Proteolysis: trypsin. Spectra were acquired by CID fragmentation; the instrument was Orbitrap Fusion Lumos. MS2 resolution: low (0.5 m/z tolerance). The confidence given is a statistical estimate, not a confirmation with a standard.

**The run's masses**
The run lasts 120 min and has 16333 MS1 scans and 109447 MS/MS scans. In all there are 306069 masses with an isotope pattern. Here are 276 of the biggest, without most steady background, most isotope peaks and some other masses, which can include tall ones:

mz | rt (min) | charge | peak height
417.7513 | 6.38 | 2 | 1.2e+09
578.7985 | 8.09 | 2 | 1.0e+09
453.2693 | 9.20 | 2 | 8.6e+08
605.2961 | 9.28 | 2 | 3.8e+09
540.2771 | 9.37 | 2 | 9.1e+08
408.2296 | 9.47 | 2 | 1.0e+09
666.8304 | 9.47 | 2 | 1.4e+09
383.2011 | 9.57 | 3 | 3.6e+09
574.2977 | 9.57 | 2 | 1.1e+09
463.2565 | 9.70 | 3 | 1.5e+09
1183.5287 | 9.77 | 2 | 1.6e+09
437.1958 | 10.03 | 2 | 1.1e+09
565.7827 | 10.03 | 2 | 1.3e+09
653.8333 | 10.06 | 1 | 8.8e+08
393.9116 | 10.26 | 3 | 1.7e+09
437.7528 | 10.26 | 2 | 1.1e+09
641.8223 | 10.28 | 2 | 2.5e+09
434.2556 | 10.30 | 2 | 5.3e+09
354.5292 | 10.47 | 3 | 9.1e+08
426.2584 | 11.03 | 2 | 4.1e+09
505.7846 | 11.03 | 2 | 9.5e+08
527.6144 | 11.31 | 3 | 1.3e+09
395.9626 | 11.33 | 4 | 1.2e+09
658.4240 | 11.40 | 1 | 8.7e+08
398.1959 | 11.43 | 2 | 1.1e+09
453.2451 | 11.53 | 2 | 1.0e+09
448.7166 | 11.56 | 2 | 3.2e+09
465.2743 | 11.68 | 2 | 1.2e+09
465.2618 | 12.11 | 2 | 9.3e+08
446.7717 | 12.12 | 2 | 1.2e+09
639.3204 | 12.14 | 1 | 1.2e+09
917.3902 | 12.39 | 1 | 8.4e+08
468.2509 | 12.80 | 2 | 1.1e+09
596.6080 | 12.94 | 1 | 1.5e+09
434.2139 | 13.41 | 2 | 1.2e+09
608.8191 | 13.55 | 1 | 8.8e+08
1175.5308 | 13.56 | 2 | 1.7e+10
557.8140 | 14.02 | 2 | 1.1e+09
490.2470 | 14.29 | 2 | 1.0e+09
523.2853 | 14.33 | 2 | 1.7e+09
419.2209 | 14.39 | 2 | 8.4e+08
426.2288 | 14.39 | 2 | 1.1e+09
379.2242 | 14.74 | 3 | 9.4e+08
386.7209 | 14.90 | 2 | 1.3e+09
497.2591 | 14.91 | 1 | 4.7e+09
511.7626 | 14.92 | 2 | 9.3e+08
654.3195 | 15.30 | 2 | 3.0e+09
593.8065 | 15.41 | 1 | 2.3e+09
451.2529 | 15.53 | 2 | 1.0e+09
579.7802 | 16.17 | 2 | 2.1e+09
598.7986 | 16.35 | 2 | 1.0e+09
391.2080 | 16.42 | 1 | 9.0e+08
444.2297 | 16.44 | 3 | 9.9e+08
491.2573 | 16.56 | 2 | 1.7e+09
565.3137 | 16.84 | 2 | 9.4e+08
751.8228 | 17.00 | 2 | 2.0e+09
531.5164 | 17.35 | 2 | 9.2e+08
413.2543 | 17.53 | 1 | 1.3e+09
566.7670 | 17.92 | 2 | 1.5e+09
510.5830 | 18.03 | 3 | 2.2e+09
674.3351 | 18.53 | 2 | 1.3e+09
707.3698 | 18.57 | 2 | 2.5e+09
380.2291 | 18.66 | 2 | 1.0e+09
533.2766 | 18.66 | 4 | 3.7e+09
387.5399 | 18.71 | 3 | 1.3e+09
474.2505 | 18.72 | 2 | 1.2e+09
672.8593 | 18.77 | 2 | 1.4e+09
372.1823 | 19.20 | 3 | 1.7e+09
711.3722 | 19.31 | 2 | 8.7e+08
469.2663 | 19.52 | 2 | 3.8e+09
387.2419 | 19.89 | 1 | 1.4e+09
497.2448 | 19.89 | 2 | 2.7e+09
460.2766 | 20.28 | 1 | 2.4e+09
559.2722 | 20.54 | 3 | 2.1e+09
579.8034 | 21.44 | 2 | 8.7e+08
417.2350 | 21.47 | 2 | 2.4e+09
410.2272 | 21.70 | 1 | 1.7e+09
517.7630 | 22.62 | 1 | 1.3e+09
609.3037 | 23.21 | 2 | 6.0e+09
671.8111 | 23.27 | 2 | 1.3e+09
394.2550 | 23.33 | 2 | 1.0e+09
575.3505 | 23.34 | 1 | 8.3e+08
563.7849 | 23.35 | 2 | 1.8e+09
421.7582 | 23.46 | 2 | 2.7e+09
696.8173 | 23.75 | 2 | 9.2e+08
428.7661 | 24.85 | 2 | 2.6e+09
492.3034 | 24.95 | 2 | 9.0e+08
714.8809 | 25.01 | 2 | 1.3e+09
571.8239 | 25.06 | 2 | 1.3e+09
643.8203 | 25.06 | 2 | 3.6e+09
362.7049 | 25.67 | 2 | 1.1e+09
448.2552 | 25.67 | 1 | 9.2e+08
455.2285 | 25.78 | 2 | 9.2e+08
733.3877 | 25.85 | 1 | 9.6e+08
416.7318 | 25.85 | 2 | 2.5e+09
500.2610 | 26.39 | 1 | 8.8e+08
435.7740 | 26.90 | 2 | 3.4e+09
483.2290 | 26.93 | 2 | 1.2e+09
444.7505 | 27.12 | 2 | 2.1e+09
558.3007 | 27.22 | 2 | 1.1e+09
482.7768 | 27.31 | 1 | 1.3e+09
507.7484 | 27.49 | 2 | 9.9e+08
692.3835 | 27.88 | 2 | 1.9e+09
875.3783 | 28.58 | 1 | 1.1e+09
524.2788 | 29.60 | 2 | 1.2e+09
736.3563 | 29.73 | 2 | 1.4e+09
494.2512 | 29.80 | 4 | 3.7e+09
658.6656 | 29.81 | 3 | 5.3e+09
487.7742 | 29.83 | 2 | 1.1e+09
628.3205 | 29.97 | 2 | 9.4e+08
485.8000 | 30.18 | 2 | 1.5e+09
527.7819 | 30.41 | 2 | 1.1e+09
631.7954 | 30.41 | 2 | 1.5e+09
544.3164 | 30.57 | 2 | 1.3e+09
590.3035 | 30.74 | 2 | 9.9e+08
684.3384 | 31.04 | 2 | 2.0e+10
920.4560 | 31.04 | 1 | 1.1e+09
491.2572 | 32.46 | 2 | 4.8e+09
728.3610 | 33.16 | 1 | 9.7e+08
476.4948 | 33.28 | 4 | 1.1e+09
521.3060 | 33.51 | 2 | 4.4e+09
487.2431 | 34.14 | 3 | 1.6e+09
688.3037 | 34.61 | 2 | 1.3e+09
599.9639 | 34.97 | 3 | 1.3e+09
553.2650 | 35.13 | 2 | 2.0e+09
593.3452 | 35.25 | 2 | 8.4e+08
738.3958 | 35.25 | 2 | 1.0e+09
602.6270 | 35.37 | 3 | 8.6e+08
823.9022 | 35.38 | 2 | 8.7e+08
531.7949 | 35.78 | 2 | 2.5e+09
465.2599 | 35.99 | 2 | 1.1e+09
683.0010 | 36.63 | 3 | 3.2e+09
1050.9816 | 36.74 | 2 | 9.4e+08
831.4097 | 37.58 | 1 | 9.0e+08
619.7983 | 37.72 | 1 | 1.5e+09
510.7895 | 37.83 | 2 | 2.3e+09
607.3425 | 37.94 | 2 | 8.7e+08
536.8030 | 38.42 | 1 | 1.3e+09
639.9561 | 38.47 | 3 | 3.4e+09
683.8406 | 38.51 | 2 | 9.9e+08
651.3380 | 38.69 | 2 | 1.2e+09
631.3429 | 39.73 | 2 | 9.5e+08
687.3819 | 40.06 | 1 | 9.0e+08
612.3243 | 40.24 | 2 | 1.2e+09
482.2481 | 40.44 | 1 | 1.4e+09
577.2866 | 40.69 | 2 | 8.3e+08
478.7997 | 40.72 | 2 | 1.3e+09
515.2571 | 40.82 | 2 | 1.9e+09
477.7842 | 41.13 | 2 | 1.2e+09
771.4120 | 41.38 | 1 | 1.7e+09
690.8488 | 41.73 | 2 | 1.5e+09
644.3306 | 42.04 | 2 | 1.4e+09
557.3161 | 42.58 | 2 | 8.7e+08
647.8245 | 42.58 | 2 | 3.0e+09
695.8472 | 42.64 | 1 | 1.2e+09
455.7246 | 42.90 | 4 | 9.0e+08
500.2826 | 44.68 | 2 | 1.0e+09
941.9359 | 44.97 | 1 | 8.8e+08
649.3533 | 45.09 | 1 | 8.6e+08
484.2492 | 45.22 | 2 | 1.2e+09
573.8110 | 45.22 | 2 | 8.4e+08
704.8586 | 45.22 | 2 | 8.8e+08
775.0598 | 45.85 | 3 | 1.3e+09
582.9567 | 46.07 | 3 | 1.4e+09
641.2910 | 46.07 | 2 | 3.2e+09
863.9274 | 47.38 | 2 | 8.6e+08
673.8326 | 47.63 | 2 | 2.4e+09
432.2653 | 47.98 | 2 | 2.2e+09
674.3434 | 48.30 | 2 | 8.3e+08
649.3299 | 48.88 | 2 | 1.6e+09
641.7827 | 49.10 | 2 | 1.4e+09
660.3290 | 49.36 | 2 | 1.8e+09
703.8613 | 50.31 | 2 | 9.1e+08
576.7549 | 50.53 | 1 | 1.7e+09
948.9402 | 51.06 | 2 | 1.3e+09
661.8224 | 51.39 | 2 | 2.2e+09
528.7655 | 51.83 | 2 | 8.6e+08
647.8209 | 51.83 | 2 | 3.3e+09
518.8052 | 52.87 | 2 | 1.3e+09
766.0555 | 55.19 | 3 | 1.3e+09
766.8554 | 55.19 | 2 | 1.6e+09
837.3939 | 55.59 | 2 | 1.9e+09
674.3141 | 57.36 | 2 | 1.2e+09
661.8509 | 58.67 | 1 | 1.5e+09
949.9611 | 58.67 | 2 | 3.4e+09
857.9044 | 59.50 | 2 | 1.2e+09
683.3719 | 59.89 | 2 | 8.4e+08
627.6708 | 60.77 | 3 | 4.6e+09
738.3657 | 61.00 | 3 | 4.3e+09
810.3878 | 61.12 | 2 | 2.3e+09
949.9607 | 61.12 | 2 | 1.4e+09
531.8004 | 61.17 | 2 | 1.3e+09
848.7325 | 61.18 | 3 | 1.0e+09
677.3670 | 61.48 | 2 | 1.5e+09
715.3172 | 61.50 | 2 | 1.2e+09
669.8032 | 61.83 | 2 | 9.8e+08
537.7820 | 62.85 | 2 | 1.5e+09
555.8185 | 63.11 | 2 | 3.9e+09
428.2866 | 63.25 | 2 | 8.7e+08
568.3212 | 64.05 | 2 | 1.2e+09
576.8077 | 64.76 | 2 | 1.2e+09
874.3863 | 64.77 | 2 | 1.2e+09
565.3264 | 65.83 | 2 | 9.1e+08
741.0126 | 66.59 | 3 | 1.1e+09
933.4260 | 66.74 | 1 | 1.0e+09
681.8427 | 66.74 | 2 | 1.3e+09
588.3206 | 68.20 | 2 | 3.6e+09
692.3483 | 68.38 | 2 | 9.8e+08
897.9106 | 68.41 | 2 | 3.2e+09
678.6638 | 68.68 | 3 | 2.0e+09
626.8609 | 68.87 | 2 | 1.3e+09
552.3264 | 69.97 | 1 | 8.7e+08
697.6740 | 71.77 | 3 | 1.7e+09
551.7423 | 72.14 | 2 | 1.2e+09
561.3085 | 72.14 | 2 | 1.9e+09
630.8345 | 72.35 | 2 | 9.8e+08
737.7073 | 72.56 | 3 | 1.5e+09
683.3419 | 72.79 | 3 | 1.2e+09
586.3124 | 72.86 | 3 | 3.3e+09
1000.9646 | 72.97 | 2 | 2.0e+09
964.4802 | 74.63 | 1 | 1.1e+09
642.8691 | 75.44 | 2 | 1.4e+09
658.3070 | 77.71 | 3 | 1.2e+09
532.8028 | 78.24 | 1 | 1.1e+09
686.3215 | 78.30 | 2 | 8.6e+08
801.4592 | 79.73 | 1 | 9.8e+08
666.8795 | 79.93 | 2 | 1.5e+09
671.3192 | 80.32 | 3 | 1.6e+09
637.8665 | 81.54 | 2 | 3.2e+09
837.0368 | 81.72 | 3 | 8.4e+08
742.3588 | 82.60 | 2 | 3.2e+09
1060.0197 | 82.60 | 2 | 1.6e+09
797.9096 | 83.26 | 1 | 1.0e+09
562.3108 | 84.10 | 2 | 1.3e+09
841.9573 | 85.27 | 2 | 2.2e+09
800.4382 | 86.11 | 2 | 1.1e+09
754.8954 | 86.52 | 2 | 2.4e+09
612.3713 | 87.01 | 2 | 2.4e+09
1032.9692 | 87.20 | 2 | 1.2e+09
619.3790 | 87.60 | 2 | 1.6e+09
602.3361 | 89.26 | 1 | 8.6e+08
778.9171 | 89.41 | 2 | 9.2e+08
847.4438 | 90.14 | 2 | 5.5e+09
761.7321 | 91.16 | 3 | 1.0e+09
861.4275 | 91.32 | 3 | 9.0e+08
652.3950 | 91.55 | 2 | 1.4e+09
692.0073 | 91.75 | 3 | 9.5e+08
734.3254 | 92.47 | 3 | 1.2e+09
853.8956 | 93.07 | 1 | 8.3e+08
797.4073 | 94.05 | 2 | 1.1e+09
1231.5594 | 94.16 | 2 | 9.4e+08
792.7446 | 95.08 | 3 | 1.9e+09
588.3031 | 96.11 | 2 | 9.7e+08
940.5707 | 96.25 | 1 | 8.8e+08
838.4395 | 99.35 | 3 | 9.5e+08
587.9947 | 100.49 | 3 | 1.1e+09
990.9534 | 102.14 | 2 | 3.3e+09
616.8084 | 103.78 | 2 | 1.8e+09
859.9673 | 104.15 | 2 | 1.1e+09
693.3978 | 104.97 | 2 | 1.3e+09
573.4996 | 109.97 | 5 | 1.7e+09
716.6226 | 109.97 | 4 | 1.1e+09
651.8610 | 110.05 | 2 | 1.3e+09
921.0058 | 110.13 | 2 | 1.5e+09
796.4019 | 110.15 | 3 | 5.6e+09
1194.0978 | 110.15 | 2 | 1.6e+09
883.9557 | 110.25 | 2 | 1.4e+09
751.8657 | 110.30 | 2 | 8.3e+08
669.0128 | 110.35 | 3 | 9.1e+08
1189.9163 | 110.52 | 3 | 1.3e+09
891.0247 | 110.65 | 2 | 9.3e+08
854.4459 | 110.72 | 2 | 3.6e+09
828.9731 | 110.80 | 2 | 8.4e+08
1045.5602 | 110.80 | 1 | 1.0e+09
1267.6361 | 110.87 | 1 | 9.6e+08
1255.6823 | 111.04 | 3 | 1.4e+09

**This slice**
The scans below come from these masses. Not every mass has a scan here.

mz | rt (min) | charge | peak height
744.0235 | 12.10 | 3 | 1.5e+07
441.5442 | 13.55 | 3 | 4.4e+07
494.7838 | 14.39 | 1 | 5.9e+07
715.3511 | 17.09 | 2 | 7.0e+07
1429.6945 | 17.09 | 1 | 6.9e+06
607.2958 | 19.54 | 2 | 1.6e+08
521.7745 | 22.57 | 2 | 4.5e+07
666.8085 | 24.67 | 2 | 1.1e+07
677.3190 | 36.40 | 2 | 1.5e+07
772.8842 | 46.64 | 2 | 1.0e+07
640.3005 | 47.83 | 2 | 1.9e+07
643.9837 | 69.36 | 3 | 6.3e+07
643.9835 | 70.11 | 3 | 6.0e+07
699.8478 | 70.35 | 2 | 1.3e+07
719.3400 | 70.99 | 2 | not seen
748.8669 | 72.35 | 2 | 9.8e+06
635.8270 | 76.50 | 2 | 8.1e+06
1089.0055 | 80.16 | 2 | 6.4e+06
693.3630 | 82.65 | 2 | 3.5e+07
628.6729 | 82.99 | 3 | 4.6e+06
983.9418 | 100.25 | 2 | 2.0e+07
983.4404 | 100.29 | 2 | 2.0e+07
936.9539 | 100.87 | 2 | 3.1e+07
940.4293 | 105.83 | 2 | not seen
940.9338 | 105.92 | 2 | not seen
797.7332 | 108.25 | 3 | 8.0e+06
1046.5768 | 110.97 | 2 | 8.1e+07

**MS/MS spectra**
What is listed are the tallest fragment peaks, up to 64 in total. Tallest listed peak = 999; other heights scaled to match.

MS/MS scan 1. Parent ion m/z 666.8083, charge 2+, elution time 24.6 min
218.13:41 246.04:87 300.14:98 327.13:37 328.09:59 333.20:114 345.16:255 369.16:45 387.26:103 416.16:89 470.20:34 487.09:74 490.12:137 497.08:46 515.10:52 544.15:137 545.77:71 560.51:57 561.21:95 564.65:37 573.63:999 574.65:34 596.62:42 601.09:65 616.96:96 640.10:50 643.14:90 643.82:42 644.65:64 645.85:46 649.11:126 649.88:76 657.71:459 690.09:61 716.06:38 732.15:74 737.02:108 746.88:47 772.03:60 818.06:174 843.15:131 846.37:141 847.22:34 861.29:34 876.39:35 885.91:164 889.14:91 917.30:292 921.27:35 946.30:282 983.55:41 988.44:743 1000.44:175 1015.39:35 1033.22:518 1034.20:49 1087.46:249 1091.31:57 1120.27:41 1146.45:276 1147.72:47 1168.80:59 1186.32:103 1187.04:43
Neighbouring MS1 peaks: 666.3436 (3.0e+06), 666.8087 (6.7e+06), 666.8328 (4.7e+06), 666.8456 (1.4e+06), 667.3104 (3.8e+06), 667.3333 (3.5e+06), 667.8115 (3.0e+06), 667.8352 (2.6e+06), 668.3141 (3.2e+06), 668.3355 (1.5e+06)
Candidates, best first:
  SVISGAQEAC[Nethylmaleimide]DK [very high]
Identified fragments:
- 300.14: b3
- 369.16: b4-H2O
- 387.26: b4
- 416.16: a5
- 490.12: y3
- 497.08: b6-H2O
- 515.10: b6
- 544.15: y4-NH3
- 561.21: y4
- 573.63: y10^2+
- 643.14: b7
- 657.71: precursor-H2O^2+
- 690.09: y5
- 818.06: y6
- 843.15: b9
- 889.14: y7
- 946.30: y8
- 1015.39: y9-H2O
- 1033.22: y9
- 1034.20: y9 iso1
- 1146.45: y10
- 1186.32: b11

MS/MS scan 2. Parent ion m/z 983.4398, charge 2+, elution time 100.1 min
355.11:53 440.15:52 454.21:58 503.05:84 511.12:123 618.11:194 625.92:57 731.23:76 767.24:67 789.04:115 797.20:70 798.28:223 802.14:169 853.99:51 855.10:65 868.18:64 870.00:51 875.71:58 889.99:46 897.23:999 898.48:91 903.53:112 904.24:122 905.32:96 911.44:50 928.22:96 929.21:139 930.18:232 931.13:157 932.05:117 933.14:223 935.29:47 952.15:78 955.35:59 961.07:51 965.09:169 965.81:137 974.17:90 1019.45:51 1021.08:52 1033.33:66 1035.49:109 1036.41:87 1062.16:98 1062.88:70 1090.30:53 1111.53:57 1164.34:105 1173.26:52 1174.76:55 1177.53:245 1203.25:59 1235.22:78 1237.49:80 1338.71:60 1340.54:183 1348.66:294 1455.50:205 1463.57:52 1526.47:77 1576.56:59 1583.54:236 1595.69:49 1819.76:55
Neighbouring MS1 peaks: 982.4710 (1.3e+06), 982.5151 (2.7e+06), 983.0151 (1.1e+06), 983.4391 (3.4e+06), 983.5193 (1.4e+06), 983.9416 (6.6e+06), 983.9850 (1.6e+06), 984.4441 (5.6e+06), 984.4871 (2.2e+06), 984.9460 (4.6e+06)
Candidates, best first:
  GDPLGADYDEMAIDLADGK [very high]
Identified fragments:
- 355.11: a4
- 440.15: b5
- 503.05: y5
- 511.12: b6
- 618.11: y6
- 731.23: y7
- 789.04: b8
- 802.14: y8
- 897.23: y17^2+
- 904.24: b9
- 933.14: y9
- 974.17: precursor-H2O^2+
- 1033.33: b10
- 1062.16: y10
- 1164.34: b11
- 1177.53: y11
- 1235.22: b12
- 1340.54: y12
- 1348.66: b13
- 1455.50: y13
- 1463.57: b14
- 1526.47: y14
- 1576.56: b15
- 1583.54: y15
- 1819.76: b18

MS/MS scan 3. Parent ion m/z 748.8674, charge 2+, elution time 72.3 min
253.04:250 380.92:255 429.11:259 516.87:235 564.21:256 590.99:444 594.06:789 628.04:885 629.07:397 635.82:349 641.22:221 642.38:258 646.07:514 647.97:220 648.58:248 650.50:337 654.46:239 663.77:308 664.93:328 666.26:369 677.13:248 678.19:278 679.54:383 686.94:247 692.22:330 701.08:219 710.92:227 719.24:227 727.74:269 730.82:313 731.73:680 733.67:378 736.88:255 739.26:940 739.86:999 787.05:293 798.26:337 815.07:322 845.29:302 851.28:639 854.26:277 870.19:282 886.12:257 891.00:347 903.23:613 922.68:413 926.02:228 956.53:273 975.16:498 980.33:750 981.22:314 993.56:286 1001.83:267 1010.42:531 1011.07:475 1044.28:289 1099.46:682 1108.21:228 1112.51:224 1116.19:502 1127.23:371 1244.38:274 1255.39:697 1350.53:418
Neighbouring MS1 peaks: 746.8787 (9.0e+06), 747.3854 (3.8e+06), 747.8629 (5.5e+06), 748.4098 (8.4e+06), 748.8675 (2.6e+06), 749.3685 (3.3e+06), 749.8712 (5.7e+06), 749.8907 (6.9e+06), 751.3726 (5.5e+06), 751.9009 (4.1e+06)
Candidates, best first:
  QIFGAEWANVQPH [very high]
Identified fragments:
- 253.04: y2
- 380.92: y3
- 429.11: b4-NH3
- 594.06: y5
- 628.04: y11^2+ or b6-H2O
- 646.07: b6
- 739.86: precursor-H2O^2+
- 851.28: y7
- 903.23: b8
- 980.33: y8
- 981.22: y8 iso1
- 1108.21: y10
- 1244.38: b11
- 1255.39: y11

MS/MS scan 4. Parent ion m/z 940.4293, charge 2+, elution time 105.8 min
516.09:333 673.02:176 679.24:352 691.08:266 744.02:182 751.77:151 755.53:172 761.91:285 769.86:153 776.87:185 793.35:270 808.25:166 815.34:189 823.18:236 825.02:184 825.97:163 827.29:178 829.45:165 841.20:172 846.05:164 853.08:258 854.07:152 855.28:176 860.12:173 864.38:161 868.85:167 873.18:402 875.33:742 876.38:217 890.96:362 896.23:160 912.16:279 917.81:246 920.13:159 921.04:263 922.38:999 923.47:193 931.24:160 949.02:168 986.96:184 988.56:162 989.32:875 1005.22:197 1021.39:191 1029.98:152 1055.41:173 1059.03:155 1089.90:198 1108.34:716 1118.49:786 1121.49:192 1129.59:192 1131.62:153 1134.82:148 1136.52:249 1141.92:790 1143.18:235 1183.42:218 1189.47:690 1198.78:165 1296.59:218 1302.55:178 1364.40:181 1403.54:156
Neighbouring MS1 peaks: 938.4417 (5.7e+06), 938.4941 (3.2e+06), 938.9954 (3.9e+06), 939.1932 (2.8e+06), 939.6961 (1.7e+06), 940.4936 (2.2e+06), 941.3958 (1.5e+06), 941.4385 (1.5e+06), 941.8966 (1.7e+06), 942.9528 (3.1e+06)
Candidates, best first:
  DMTETLAENPVYC[Nethylmaleimide]LR [very high]
Identified fragments:
- 516.09: y3
- 673.02: b6-H2O
- 679.24: y4
- 691.08: b6
- 873.18: b8-H2O
- 875.33: y6
- 876.38: y6 iso1
- 931.24: precursor-H2O^2+
- 989.32: y7
- 1005.22: b9
- 1118.49: y8
- 1183.42: b11-H2O
- 1189.47: y9
- 1302.55: y10
- 1364.40: b12
- 1403.54: y11

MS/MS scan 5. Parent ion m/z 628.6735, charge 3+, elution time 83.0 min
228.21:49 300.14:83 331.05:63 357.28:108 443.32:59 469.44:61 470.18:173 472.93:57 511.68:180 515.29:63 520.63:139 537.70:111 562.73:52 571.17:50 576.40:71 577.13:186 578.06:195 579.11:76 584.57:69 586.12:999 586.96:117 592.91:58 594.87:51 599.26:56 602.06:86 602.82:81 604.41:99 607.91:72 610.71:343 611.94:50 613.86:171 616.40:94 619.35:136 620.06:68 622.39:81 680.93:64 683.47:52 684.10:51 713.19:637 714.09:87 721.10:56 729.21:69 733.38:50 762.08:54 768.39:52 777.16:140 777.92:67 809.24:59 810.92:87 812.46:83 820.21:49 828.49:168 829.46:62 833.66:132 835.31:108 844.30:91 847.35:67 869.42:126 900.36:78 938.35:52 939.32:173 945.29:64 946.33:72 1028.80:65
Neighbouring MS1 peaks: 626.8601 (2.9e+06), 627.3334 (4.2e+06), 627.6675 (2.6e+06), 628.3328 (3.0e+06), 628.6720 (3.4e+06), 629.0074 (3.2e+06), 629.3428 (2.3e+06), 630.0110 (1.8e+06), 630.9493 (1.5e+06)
Candidates, best first:
  NRIDLTPETDVDAILAK [very high]
Identified fragments:
- 331.05: y3
- 357.28: b6^2+
- 470.18: b8^2+
- 511.68: b9-H2O^2+
- 515.29: y5
- 520.63: b9^2+
- 537.70: y10^2+
- 577.13: y11-H2O^2+
- 578.06: b10^2+
- 586.12: y11^2+
- 713.19: b6
- 714.09: b6 iso1
- 729.21: y7
- 777.16: b14^2+
- 833.66: b15^2+
- 844.30: y8
- 869.42: b16^2+
- 939.32: b8
- 945.29: y9

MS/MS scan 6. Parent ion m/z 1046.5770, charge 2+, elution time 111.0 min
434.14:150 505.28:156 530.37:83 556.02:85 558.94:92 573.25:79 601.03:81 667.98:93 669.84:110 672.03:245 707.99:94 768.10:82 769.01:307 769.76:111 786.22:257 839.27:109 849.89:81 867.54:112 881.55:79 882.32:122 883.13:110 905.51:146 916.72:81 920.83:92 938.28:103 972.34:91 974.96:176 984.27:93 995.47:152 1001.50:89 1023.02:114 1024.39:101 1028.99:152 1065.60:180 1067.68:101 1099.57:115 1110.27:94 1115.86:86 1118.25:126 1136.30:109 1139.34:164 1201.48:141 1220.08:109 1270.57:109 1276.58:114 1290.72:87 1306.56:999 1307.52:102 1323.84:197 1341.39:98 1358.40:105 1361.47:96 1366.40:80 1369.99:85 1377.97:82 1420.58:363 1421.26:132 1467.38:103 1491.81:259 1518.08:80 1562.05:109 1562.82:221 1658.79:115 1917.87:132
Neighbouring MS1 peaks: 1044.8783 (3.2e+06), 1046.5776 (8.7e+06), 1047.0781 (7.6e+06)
Candidates, best first:
  GIFLVAANPVDILTYATWK [very high]
Identified fragments:
- 434.14: y3
- 505.28: y4
- 530.37: b5
- 556.02: y9^2+
- 573.25: a6
- 601.03: b6
- 667.98: y5
- 769.01: y6
- 786.22: b8
- 882.32: y7
- 995.47: y8
- 1110.27: y9
- 1306.56: y11
- 1307.52: y11 iso1
- 1323.84: b13
- 1420.58: y12
- 1491.81: y13
- 1562.82: y14
- 1658.79: b16

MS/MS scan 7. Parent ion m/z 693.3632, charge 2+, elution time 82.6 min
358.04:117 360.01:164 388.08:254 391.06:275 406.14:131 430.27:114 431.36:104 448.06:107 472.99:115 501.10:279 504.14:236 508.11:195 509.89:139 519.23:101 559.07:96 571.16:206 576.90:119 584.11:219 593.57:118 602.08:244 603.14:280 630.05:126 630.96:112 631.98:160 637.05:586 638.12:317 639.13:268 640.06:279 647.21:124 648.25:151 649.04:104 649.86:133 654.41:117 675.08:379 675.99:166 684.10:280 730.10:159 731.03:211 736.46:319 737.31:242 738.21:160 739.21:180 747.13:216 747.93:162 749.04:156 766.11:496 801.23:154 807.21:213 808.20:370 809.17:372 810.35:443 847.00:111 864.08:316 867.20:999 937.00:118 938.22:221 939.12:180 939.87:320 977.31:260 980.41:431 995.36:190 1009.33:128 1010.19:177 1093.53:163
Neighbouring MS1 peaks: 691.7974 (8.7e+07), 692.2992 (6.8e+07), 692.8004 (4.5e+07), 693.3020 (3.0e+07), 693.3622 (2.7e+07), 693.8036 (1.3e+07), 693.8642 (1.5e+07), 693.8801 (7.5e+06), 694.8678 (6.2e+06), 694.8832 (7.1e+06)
Candidates, best first:
  EYIITYVIDEK [very high]
Identified fragments:
- 388.08: b3-H2O
- 391.06: y3
- 406.14: b3
- 501.10: b4-H2O
- 504.14: y4
- 519.23: b4
- 602.08: b5-H2O
- 603.14: y5
- 766.11: y6
- 867.20: y7
- 977.31: b8-H2O
- 980.41: y8
- 995.36: b8
- 1093.53: y9

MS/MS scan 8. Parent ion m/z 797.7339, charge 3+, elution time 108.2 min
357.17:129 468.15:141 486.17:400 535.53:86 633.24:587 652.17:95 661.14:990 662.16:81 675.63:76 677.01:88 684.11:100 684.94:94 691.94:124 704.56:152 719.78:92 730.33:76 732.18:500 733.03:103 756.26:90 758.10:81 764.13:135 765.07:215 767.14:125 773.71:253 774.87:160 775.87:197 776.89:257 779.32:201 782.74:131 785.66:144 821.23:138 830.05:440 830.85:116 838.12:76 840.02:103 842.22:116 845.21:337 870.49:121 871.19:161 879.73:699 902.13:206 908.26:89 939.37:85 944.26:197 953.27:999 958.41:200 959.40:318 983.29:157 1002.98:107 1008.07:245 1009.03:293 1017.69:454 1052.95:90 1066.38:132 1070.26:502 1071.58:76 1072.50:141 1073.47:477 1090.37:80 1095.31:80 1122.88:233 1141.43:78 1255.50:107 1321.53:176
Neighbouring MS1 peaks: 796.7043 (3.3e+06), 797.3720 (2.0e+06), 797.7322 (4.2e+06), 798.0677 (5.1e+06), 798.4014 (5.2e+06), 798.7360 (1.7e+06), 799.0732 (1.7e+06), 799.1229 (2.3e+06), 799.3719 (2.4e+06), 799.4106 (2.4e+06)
Candidates, best first: no peptide assigned

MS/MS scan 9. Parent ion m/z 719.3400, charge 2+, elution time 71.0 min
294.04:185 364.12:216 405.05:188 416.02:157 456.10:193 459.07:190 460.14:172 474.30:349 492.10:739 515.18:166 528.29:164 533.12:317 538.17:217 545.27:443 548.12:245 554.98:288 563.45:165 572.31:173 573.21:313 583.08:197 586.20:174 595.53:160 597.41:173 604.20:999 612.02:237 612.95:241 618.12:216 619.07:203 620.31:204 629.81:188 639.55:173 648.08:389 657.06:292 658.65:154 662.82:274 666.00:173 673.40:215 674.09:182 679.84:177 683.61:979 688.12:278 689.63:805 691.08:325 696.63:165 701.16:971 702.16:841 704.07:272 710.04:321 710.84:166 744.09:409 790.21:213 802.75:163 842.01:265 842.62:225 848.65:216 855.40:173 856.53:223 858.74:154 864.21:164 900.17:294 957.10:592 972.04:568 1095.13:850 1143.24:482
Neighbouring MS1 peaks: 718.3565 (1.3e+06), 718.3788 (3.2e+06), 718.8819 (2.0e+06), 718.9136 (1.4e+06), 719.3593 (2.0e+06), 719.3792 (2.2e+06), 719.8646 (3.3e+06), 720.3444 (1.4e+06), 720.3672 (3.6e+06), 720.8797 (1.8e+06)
Candidates, best first: no peptide assigned

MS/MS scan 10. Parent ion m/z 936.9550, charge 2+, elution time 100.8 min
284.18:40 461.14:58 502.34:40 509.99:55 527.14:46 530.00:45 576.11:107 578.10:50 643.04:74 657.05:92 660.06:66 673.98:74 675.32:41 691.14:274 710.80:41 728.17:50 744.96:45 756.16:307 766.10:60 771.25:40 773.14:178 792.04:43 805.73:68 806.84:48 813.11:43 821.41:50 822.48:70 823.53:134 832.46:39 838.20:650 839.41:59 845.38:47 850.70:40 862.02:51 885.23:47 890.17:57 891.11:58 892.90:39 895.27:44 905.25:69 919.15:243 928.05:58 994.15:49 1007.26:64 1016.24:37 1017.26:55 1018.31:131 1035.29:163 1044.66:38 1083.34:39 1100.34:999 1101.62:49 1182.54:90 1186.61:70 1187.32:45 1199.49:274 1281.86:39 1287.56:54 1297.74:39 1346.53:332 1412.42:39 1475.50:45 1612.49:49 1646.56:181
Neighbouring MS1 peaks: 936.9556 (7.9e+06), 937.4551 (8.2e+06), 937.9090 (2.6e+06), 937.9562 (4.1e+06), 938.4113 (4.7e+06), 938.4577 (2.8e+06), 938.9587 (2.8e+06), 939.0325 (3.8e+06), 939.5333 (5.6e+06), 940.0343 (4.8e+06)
Candidates, best first:
  IIGNEFVYVFDDEANK [very high]
Identified fragments:
- 284.18: b3
- 461.14: y4
- 527.14: b5
- 576.11: y5
- 657.05: b6-NH3
- 691.14: y6
- 756.16: b7-NH3
- 773.14: b7
- 823.53: y14^2+
- 838.20: y7
- 919.15: y8-H2O or b8-NH3
- 1018.31: b9-NH3
- 1035.29: b9
- 1083.34: y9-NH3
- 1100.34: y9
- 1182.54: b10
- 1199.49: y10
- 1346.53: y11
- 1412.42: b12
- 1475.50: y12
- 1612.49: b14
- 1646.56: y14

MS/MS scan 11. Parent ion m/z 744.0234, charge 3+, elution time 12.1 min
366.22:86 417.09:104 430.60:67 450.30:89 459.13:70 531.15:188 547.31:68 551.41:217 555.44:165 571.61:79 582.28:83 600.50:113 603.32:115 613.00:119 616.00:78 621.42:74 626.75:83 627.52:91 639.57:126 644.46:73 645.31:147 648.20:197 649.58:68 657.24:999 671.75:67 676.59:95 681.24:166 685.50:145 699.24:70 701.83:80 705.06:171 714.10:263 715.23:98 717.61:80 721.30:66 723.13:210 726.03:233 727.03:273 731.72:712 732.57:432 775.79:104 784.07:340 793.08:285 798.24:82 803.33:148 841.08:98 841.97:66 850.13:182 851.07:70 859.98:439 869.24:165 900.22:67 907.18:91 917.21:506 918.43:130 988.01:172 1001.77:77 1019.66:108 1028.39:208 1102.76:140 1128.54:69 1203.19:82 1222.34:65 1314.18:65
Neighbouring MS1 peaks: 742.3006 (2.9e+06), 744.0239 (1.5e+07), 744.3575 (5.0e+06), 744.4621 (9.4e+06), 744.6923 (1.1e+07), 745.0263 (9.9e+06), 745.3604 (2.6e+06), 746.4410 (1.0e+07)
Candidates, best first:
  ERVDINAAGTTNAGGASNNNQR [very high]
Identified fragments:
- 417.09: y3
- 430.60: y8^2+
- 459.13: y9^2+
- 531.15: y4
- 551.41: y11^2+
- 613.00: b5 or b12-H2O^2+
- 645.31: y5
- 648.20: b13-H2O^2+
- 657.24: b13^2+
- 681.24: y14^2+
- 699.24: a6
- 714.10: b15^2+ or y6-H2O
- 798.24: b7
- 803.33: y7
- 850.13: b18^2+
- 859.98: y8
- 869.24: b8
- 900.22: y9-NH3
- 907.18: b19^2+
- 917.21: y9
- 1028.39: b21^2+
- 1128.54: b11

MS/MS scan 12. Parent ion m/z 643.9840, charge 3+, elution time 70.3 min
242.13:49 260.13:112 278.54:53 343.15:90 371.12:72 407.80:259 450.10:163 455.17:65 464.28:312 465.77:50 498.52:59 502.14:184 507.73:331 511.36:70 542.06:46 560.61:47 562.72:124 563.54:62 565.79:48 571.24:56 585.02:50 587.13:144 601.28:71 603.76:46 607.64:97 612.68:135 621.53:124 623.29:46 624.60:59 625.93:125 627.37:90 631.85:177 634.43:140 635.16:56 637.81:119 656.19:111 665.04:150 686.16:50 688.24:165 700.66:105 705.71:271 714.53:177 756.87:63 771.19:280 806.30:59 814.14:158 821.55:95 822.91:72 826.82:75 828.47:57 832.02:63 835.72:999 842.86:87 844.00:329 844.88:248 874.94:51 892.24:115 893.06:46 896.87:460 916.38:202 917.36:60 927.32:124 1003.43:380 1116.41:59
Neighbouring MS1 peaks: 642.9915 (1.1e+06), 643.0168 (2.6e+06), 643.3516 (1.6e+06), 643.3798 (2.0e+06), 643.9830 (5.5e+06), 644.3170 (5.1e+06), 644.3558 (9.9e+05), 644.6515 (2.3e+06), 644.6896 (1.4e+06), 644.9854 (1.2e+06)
Candidates, best first:
  HFRDEELSC[Nethylmaleimide]SVLELK [very high]
Identified fragments:
- 242.13: y2-H2O
- 260.13: y2
- 278.54: b4^2+
- 343.15: b5^2+
- 371.12: y3-H2O
- 407.80: b6^2+
- 455.17: b7-H2O^2+
- 464.28: b7^2+
- 502.14: y4 or y8^2+
- 507.73: b8^2+
- 601.28: y5
- 612.68: b9-H2O^2+
- 621.53: b9^2+
- 623.29: y10^2+
- 637.81: precursor-H2O^3+
- 656.19: b10-H2O^2+
- 665.04: b10^2+
- 688.24: y6 or y11^2+
- 705.71: b11-H2O^2+
- 714.53: b11^2+
- 771.19: b12^2+
- 814.14: b6
- 826.82: b13-H2O^2+
- 835.72: b13^2+
- 892.24: b14^2+
- 896.87: y14^2+
- 916.38: y7
- 917.36: y7 iso1
- 927.32: b7
- 1003.43: y8
- 1116.41: y9

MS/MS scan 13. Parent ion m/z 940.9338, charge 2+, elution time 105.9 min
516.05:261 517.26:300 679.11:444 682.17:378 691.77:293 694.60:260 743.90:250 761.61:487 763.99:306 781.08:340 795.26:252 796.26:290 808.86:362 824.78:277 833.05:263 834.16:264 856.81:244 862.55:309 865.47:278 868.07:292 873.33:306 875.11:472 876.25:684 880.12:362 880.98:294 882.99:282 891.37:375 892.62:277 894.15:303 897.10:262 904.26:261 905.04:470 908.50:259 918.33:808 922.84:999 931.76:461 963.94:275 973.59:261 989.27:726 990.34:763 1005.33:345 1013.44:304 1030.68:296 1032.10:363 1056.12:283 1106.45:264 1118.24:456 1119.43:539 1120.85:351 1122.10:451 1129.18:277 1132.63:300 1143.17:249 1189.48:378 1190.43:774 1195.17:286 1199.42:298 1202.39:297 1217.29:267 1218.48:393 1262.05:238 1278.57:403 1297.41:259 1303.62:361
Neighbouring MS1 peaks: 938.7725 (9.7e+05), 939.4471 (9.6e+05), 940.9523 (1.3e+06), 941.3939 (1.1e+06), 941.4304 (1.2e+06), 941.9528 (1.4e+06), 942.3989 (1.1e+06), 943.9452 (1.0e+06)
Candidates, best first:
  DMTETLAENPVYC[Nethylmaleimide]LR picked at isotope +1 [very high]
Identified fragments:
- 516.05: y3
- 679.11: y4
- 875.11: y6
- 882.99: y14^2+
- 891.37: b8
- 989.27: y7
- 1005.33: b9
- 1118.24: y8
- 1189.48: y9

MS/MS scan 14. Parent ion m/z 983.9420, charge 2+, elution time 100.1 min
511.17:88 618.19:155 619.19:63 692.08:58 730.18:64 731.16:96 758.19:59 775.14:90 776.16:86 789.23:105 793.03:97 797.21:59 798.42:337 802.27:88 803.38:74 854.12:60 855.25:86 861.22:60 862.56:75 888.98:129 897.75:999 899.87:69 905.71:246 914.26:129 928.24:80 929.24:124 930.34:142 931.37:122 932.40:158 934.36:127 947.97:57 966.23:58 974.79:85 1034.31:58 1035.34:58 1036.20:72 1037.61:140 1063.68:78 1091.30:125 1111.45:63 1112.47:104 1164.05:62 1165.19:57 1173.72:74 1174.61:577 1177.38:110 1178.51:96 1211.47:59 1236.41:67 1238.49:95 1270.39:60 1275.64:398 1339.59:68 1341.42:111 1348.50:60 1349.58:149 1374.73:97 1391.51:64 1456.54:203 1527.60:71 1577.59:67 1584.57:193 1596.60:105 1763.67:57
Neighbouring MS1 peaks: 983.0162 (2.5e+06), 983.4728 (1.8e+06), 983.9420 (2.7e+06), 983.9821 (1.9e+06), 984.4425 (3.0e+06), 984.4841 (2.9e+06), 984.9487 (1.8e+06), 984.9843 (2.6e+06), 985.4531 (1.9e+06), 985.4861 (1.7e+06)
Candidates, best first:
  GDPLGADYDEMAIDLADGK picked at isotope +1 [low]
Identified fragments:
- 511.17: b6
- 618.19: y6
- 619.19: y6 iso1
- 731.16: y7
- 789.23: b8
- 802.27: y8
- 897.75: y17^2+
- 1177.38: y11
- 1178.51: y11 iso1
- 1348.50: b13

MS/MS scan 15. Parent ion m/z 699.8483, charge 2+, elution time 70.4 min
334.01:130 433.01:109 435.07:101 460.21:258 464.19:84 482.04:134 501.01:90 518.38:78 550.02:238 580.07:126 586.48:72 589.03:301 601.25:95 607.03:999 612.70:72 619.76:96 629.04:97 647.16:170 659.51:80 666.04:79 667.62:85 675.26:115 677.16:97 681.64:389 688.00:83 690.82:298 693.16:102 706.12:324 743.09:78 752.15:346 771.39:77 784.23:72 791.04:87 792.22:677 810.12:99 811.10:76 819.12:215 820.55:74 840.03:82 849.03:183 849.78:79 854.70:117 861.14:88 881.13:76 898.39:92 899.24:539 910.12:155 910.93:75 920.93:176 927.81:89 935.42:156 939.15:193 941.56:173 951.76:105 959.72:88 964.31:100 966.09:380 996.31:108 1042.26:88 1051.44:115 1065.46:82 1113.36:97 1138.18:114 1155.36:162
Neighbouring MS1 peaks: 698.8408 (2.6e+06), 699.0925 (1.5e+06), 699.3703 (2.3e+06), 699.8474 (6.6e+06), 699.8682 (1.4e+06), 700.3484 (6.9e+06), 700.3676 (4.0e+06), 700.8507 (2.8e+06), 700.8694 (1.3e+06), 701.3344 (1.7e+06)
Candidates, best first:
  GEFVFIVGDSGSGK [very high]
Identified fragments:
- 334.01: b3
- 433.01: b4
- 435.07: y5
- 550.02: y6
- 580.07: b5
- 607.03: y7
- 690.82: precursor-H2O^2+
- 693.16: b6
- 706.12: y8
- 792.22: b7
- 819.12: y9
- 964.31: b9
- 966.09: y10
- 1051.44: b10
- 1065.46: y11

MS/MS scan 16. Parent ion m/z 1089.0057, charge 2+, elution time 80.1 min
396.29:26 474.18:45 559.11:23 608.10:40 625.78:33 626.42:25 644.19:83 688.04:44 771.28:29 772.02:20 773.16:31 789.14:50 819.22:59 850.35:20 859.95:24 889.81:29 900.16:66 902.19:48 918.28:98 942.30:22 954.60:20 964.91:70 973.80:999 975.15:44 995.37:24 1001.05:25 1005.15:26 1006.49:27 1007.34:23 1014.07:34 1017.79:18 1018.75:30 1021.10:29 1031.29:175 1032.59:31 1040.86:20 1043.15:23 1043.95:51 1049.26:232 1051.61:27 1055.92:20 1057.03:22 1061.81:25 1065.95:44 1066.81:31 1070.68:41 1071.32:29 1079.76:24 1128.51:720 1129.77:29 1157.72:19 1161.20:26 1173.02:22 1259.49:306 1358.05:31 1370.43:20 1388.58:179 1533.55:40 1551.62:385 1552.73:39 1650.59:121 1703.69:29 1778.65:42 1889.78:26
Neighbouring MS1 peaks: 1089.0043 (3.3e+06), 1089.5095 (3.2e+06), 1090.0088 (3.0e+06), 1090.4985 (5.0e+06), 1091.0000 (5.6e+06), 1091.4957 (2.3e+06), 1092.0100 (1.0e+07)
Candidates, best first:
  TEPAQVYEMPEEEGLGEIR [very high]
Identified fragments:
- 474.18: y4
- 608.10: b6-H2O
- 644.19: y6
- 771.28: b7-H2O
- 773.16: y7
- 789.14: b7
- 889.81: y15^2+
- 900.16: b8-H2O
- 902.19: y8
- 918.28: b8
- 973.80: y17^2+
- 1031.29: y9 or b9-H2O
- 1049.26: b9
- 1128.51: y10
- 1259.49: y11
- 1370.43: y12-H2O
- 1388.58: y12
- 1551.62: y13
- 1552.73: y13 iso1
- 1650.59: y14
- 1703.69: b15
- 1778.65: y15
- 1889.78: b17

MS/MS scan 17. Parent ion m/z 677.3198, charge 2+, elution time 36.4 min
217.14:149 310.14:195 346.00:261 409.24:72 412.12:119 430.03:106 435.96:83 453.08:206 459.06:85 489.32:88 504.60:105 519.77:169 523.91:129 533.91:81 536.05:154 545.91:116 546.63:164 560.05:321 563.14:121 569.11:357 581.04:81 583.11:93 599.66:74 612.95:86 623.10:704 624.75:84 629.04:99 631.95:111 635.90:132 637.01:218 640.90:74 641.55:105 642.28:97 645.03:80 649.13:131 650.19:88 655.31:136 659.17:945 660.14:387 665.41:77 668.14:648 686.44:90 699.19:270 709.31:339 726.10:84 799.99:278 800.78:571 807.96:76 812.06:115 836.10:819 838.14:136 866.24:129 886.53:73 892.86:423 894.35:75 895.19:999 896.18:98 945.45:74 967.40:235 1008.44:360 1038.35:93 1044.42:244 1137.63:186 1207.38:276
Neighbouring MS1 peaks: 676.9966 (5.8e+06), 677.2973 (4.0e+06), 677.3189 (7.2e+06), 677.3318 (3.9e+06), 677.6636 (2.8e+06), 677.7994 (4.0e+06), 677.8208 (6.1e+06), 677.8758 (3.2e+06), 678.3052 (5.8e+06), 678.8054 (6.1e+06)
Candidates, best first:
  SEELGEYHVYK [very high]
Identified fragments:
- 217.14: b2
- 310.14: y2
- 346.00: b3
- 409.24: y3
- 459.06: b4
- 569.11: y9^2+
- 645.03: b6
- 668.14: precursor-H2O^2+
- 709.31: y5
- 838.14: y6
- 895.19: y7
- 896.18: y7 iso1
- 945.45: b8
- 1008.44: y8
- 1044.42: b9
- 1137.63: y9
- 1207.38: b10

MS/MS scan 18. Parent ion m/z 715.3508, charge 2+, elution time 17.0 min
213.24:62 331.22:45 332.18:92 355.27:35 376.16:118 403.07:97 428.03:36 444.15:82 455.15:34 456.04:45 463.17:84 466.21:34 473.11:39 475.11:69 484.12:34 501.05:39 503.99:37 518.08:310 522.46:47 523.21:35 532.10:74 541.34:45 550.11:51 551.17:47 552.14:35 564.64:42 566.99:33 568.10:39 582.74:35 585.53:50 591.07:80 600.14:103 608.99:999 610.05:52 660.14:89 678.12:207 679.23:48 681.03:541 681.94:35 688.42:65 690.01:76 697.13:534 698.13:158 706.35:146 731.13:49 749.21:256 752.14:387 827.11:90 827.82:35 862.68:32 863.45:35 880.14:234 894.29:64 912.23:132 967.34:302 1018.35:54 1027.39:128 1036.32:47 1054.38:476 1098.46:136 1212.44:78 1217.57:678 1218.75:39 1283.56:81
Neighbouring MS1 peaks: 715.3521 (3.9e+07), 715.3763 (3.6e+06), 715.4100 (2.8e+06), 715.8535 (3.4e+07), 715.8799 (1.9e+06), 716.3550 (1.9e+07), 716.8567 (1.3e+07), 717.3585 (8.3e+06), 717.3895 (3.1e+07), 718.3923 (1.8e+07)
Candidates, best first:
  VIYSSQAYDANAK [very high]
Identified fragments:
- 213.24: b2
- 332.18: y3
- 376.16: b3
- 403.07: y4
- 463.17: b4
- 484.12: y9^2+
- 501.05: y5-NH3
- 518.08: y5
- 532.10: b5-H2O
- 550.11: b5
- 600.14: y11-H2O^2+
- 608.99: y11^2+
- 660.14: b6-H2O
- 678.12: b6
- 679.23: b6 iso1
- 681.03: y6
- 681.94: y6 iso1
- 706.35: precursor-H2O^2+
- 731.13: b7-H2O
- 749.21: b7
- 752.14: y7
- 880.14: y8
- 894.29: b8-H2O
- 912.23: b8
- 967.34: y9
- 1027.39: b9
- 1036.32: y10-H2O
- 1054.38: y10
- 1098.46: b10
- 1212.44: b11
- 1217.57: y11
- 1218.75: y11 iso1
- 1283.56: b12

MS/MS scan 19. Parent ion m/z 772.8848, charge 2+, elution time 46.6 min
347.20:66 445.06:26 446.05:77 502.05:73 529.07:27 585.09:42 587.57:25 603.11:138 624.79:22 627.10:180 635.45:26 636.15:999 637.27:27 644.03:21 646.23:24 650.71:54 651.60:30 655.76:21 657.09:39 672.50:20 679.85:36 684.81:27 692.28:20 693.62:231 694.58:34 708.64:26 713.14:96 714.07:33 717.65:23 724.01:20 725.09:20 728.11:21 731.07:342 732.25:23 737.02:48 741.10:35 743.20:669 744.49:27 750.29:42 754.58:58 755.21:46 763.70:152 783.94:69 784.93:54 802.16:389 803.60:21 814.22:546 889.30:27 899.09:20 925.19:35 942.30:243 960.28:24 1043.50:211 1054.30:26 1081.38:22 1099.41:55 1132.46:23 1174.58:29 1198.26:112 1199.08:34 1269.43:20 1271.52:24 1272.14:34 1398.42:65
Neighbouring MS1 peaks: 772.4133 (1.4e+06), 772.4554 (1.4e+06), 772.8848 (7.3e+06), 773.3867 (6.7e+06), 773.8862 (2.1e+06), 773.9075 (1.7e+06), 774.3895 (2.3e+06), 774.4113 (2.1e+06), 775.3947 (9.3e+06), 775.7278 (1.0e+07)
Candidates, best first:
  ASDPMTQAPSIVAEK [very high]
Identified fragments:
- 446.05: y4
- 502.05: b5
- 585.09: b6-H2O
- 603.11: b6
- 627.10: y12-H2O^2+
- 636.15: y12^2+
- 646.23: y6
- 693.62: y13^2+
- 713.14: b7-H2O
- 731.07: b7
- 732.25: b7 iso1
- 743.20: y7
- 763.70: precursor-H2O^2+
- 802.16: b8
- 814.22: y8
- 899.09: b9
- 942.30: y9
- 1043.50: y10
- 1081.38: b11-H2O
- 1099.41: b11
- 1198.26: b12
- 1199.08: b12 iso1
- 1269.43: b13
- 1271.52: y12
- 1398.42: b14

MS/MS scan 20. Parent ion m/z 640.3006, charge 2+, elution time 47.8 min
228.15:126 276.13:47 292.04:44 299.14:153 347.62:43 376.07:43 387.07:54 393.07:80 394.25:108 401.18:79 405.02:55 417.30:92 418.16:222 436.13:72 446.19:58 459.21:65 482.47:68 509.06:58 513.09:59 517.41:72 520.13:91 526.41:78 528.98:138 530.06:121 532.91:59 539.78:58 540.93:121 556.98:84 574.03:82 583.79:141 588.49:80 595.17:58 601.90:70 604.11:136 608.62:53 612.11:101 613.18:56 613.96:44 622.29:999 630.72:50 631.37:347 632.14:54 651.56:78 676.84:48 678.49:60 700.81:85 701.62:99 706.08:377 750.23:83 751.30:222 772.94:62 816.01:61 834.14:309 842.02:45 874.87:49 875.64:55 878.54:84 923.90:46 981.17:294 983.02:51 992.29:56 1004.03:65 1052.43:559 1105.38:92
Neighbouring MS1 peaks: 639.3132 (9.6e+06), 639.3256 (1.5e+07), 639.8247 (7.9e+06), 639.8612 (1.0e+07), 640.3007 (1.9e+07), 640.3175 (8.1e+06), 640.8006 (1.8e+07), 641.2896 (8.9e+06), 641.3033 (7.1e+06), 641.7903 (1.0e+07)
Candidates, best first:
  LNAFQWDEEK [very high]
Identified fragments:
- 228.15: b2
- 276.13: y2
- 299.14: b3
- 387.07: y3-H2O
- 405.02: y3
- 418.16: a4
- 446.19: b4
- 520.13: y4
- 574.03: b5
- 583.79: y9^2+
- 631.37: precursor-H2O^2+
- 706.08: y5
- 834.14: y6
- 981.17: y7
- 1052.43: y8
- 1105.38: a9

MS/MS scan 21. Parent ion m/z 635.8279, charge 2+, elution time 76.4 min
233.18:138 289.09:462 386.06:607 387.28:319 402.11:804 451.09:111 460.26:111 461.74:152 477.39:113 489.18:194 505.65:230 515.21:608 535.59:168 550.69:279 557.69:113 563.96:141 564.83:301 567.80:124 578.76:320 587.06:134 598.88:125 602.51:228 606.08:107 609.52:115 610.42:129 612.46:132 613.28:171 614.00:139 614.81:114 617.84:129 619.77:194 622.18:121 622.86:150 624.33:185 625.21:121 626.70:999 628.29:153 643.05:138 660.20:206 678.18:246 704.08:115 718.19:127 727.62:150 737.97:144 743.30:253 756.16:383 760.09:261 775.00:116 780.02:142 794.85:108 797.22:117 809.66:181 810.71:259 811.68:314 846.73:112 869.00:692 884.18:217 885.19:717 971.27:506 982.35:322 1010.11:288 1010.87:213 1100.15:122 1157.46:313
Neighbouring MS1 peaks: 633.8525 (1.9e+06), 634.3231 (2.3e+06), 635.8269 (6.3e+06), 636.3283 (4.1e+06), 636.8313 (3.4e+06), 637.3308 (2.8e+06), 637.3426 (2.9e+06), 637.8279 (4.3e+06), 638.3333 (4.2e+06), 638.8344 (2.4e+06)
Candidates, best first:
  IGEC[Nethylmaleimide]DLIIGGR [moderate]
  IGEC[Nethylmaleimide]DIIIGGR [very low]
Identified fragments, assuming the first:
- 289.09: y3
- 402.11: y4
- 515.21: y5
- 550.69: y9^2+
- 626.70: precursor-H2O^2+
- 628.29: y6
- 643.05: b5
- 743.30: y7
- 756.16: b6
- 971.27: y8
- 982.35: b8
- 1157.46: y10

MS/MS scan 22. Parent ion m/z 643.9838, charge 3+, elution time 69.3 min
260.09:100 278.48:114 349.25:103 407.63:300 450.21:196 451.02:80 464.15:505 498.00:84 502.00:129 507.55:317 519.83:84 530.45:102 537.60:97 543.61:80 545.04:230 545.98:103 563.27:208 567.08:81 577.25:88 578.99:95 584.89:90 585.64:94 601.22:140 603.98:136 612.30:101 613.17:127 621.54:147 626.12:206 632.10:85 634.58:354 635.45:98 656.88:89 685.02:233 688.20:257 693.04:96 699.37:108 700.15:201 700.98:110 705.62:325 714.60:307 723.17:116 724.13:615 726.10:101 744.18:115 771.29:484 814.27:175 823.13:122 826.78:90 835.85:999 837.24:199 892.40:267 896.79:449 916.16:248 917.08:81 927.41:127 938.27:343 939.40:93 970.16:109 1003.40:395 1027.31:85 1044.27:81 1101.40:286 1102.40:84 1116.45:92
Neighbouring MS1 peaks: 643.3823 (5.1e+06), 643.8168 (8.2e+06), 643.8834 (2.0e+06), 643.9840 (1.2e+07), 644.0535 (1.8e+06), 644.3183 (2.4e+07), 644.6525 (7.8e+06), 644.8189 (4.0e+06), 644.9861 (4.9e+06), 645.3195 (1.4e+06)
The same precursor as scan 12. Recurring here: that scan's b13^2+, b14^2+, y2, y5, y7, y8, y9 and y14^2+.
Candidates, best first:
  HFRDEELSC[Nethylmaleimide]SVLELK [very high]
Identified fragments:
- 260.09: y2
- 278.48: b4^2+
- 407.63: b6^2+
- 464.15: b7^2+
- 502.00: y4 or y8^2+
- 507.55: b8^2+
- 543.61: y13-NH3^3+
- 601.22: y5
- 621.54: b9^2+
- 685.02: b5
- 688.20: y6
- 705.62: b11-H2O^2+
- 714.60: b11^2+
- 771.29: b12^2+
- 814.27: b6 or y13-H2O^2+
- 823.13: y13^2+
- 835.85: b13^2+
- 892.40: b14^2+
- 896.79: y14^2+
- 916.16: y7
- 917.08: y7 iso1
- 927.41: b7
- 1003.40: y8
- 1116.45: y9

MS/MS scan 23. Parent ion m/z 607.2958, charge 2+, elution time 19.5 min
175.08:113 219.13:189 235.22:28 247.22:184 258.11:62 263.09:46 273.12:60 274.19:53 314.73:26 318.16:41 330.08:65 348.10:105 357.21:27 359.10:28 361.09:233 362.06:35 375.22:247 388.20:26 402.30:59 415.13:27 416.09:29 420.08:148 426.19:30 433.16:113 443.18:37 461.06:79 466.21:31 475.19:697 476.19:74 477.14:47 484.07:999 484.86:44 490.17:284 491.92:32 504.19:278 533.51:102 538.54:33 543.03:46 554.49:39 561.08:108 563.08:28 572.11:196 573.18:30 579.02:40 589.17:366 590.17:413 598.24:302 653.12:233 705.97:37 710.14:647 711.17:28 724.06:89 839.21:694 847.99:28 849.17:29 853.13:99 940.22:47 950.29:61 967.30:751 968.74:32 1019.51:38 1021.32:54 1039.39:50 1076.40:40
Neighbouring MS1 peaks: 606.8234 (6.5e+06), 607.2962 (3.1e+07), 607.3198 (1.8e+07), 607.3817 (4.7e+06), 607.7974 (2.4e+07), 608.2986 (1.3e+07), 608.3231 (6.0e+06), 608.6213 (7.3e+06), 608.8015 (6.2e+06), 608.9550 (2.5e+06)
Candidates, best first:
  FVQEGYESVR [very high]
Identified fragments:
- 175.08: y1
- 219.13: a2
- 247.22: b2
- 357.21: b3-H2O
- 361.09: y3
- 362.06: y3 iso1
- 375.22: b3
- 420.08: y7^2+
- 475.19: y8-H2O^2+
- 484.07: y8^2+
- 490.17: y4
- 504.19: b4
- 533.51: y9^2+
- 543.03: b5-H2O
- 561.08: b5
- 598.24: precursor-H2O^2+
- 653.12: y5
- 710.14: y6
- 711.17: y6 iso1
- 724.06: b6
- 839.21: y7
- 853.13: b7
- 940.22: b8
- 950.29: y8-NH3
- 967.30: y8
- 1021.32: b9-H2O
- 1039.39: b9

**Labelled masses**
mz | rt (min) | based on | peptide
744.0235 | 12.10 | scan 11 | ERVDINAAGTTNAGGASNNNQR
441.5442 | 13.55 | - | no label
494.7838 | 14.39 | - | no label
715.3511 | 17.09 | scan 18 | VIYSSQAYDANAK
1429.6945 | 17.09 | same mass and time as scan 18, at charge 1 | VIYSSQAYDANAK
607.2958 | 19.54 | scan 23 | FVQEGYESVR
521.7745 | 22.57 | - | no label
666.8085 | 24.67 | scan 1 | SVISGAQEAC[Nethylmaleimide]DK
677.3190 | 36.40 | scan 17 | SEELGEYHVYK
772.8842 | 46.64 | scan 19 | ASDPMTQAPSIVAEK
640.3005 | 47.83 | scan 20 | LNAFQWDEEK
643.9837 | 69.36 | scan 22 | HFRDEELSC[Nethylmaleimide]SVLELK
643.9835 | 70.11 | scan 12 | HFRDEELSC[Nethylmaleimide]SVLELK
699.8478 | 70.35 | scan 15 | GEFVFIVGDSGSGK
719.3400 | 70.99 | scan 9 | no label
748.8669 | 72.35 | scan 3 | QIFGAEWANVQPH
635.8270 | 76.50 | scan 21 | IGEC[Nethylmaleimide]DLIIGGR (I or L uncertain)
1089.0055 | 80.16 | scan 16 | TEPAQVYEMPEEEGLGEIR
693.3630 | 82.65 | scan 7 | EYIITYVIDEK
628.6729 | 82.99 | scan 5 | NRIDLTPETDVDAILAK
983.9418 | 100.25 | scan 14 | GDPLGADYDEMAIDLADGK picked at isotope +1 (only a guess)
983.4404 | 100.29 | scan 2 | GDPLGADYDEMAIDLADGK
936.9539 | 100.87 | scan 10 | IIGNEFVYVFDDEANK
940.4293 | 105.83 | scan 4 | DMTETLAENPVYC[Nethylmaleimide]LR
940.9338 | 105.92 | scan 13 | DMTETLAENPVYC[Nethylmaleimide]LR picked at isotope +1
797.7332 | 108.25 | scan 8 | no label
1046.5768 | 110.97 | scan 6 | GIFLVAANPVDILTYATWK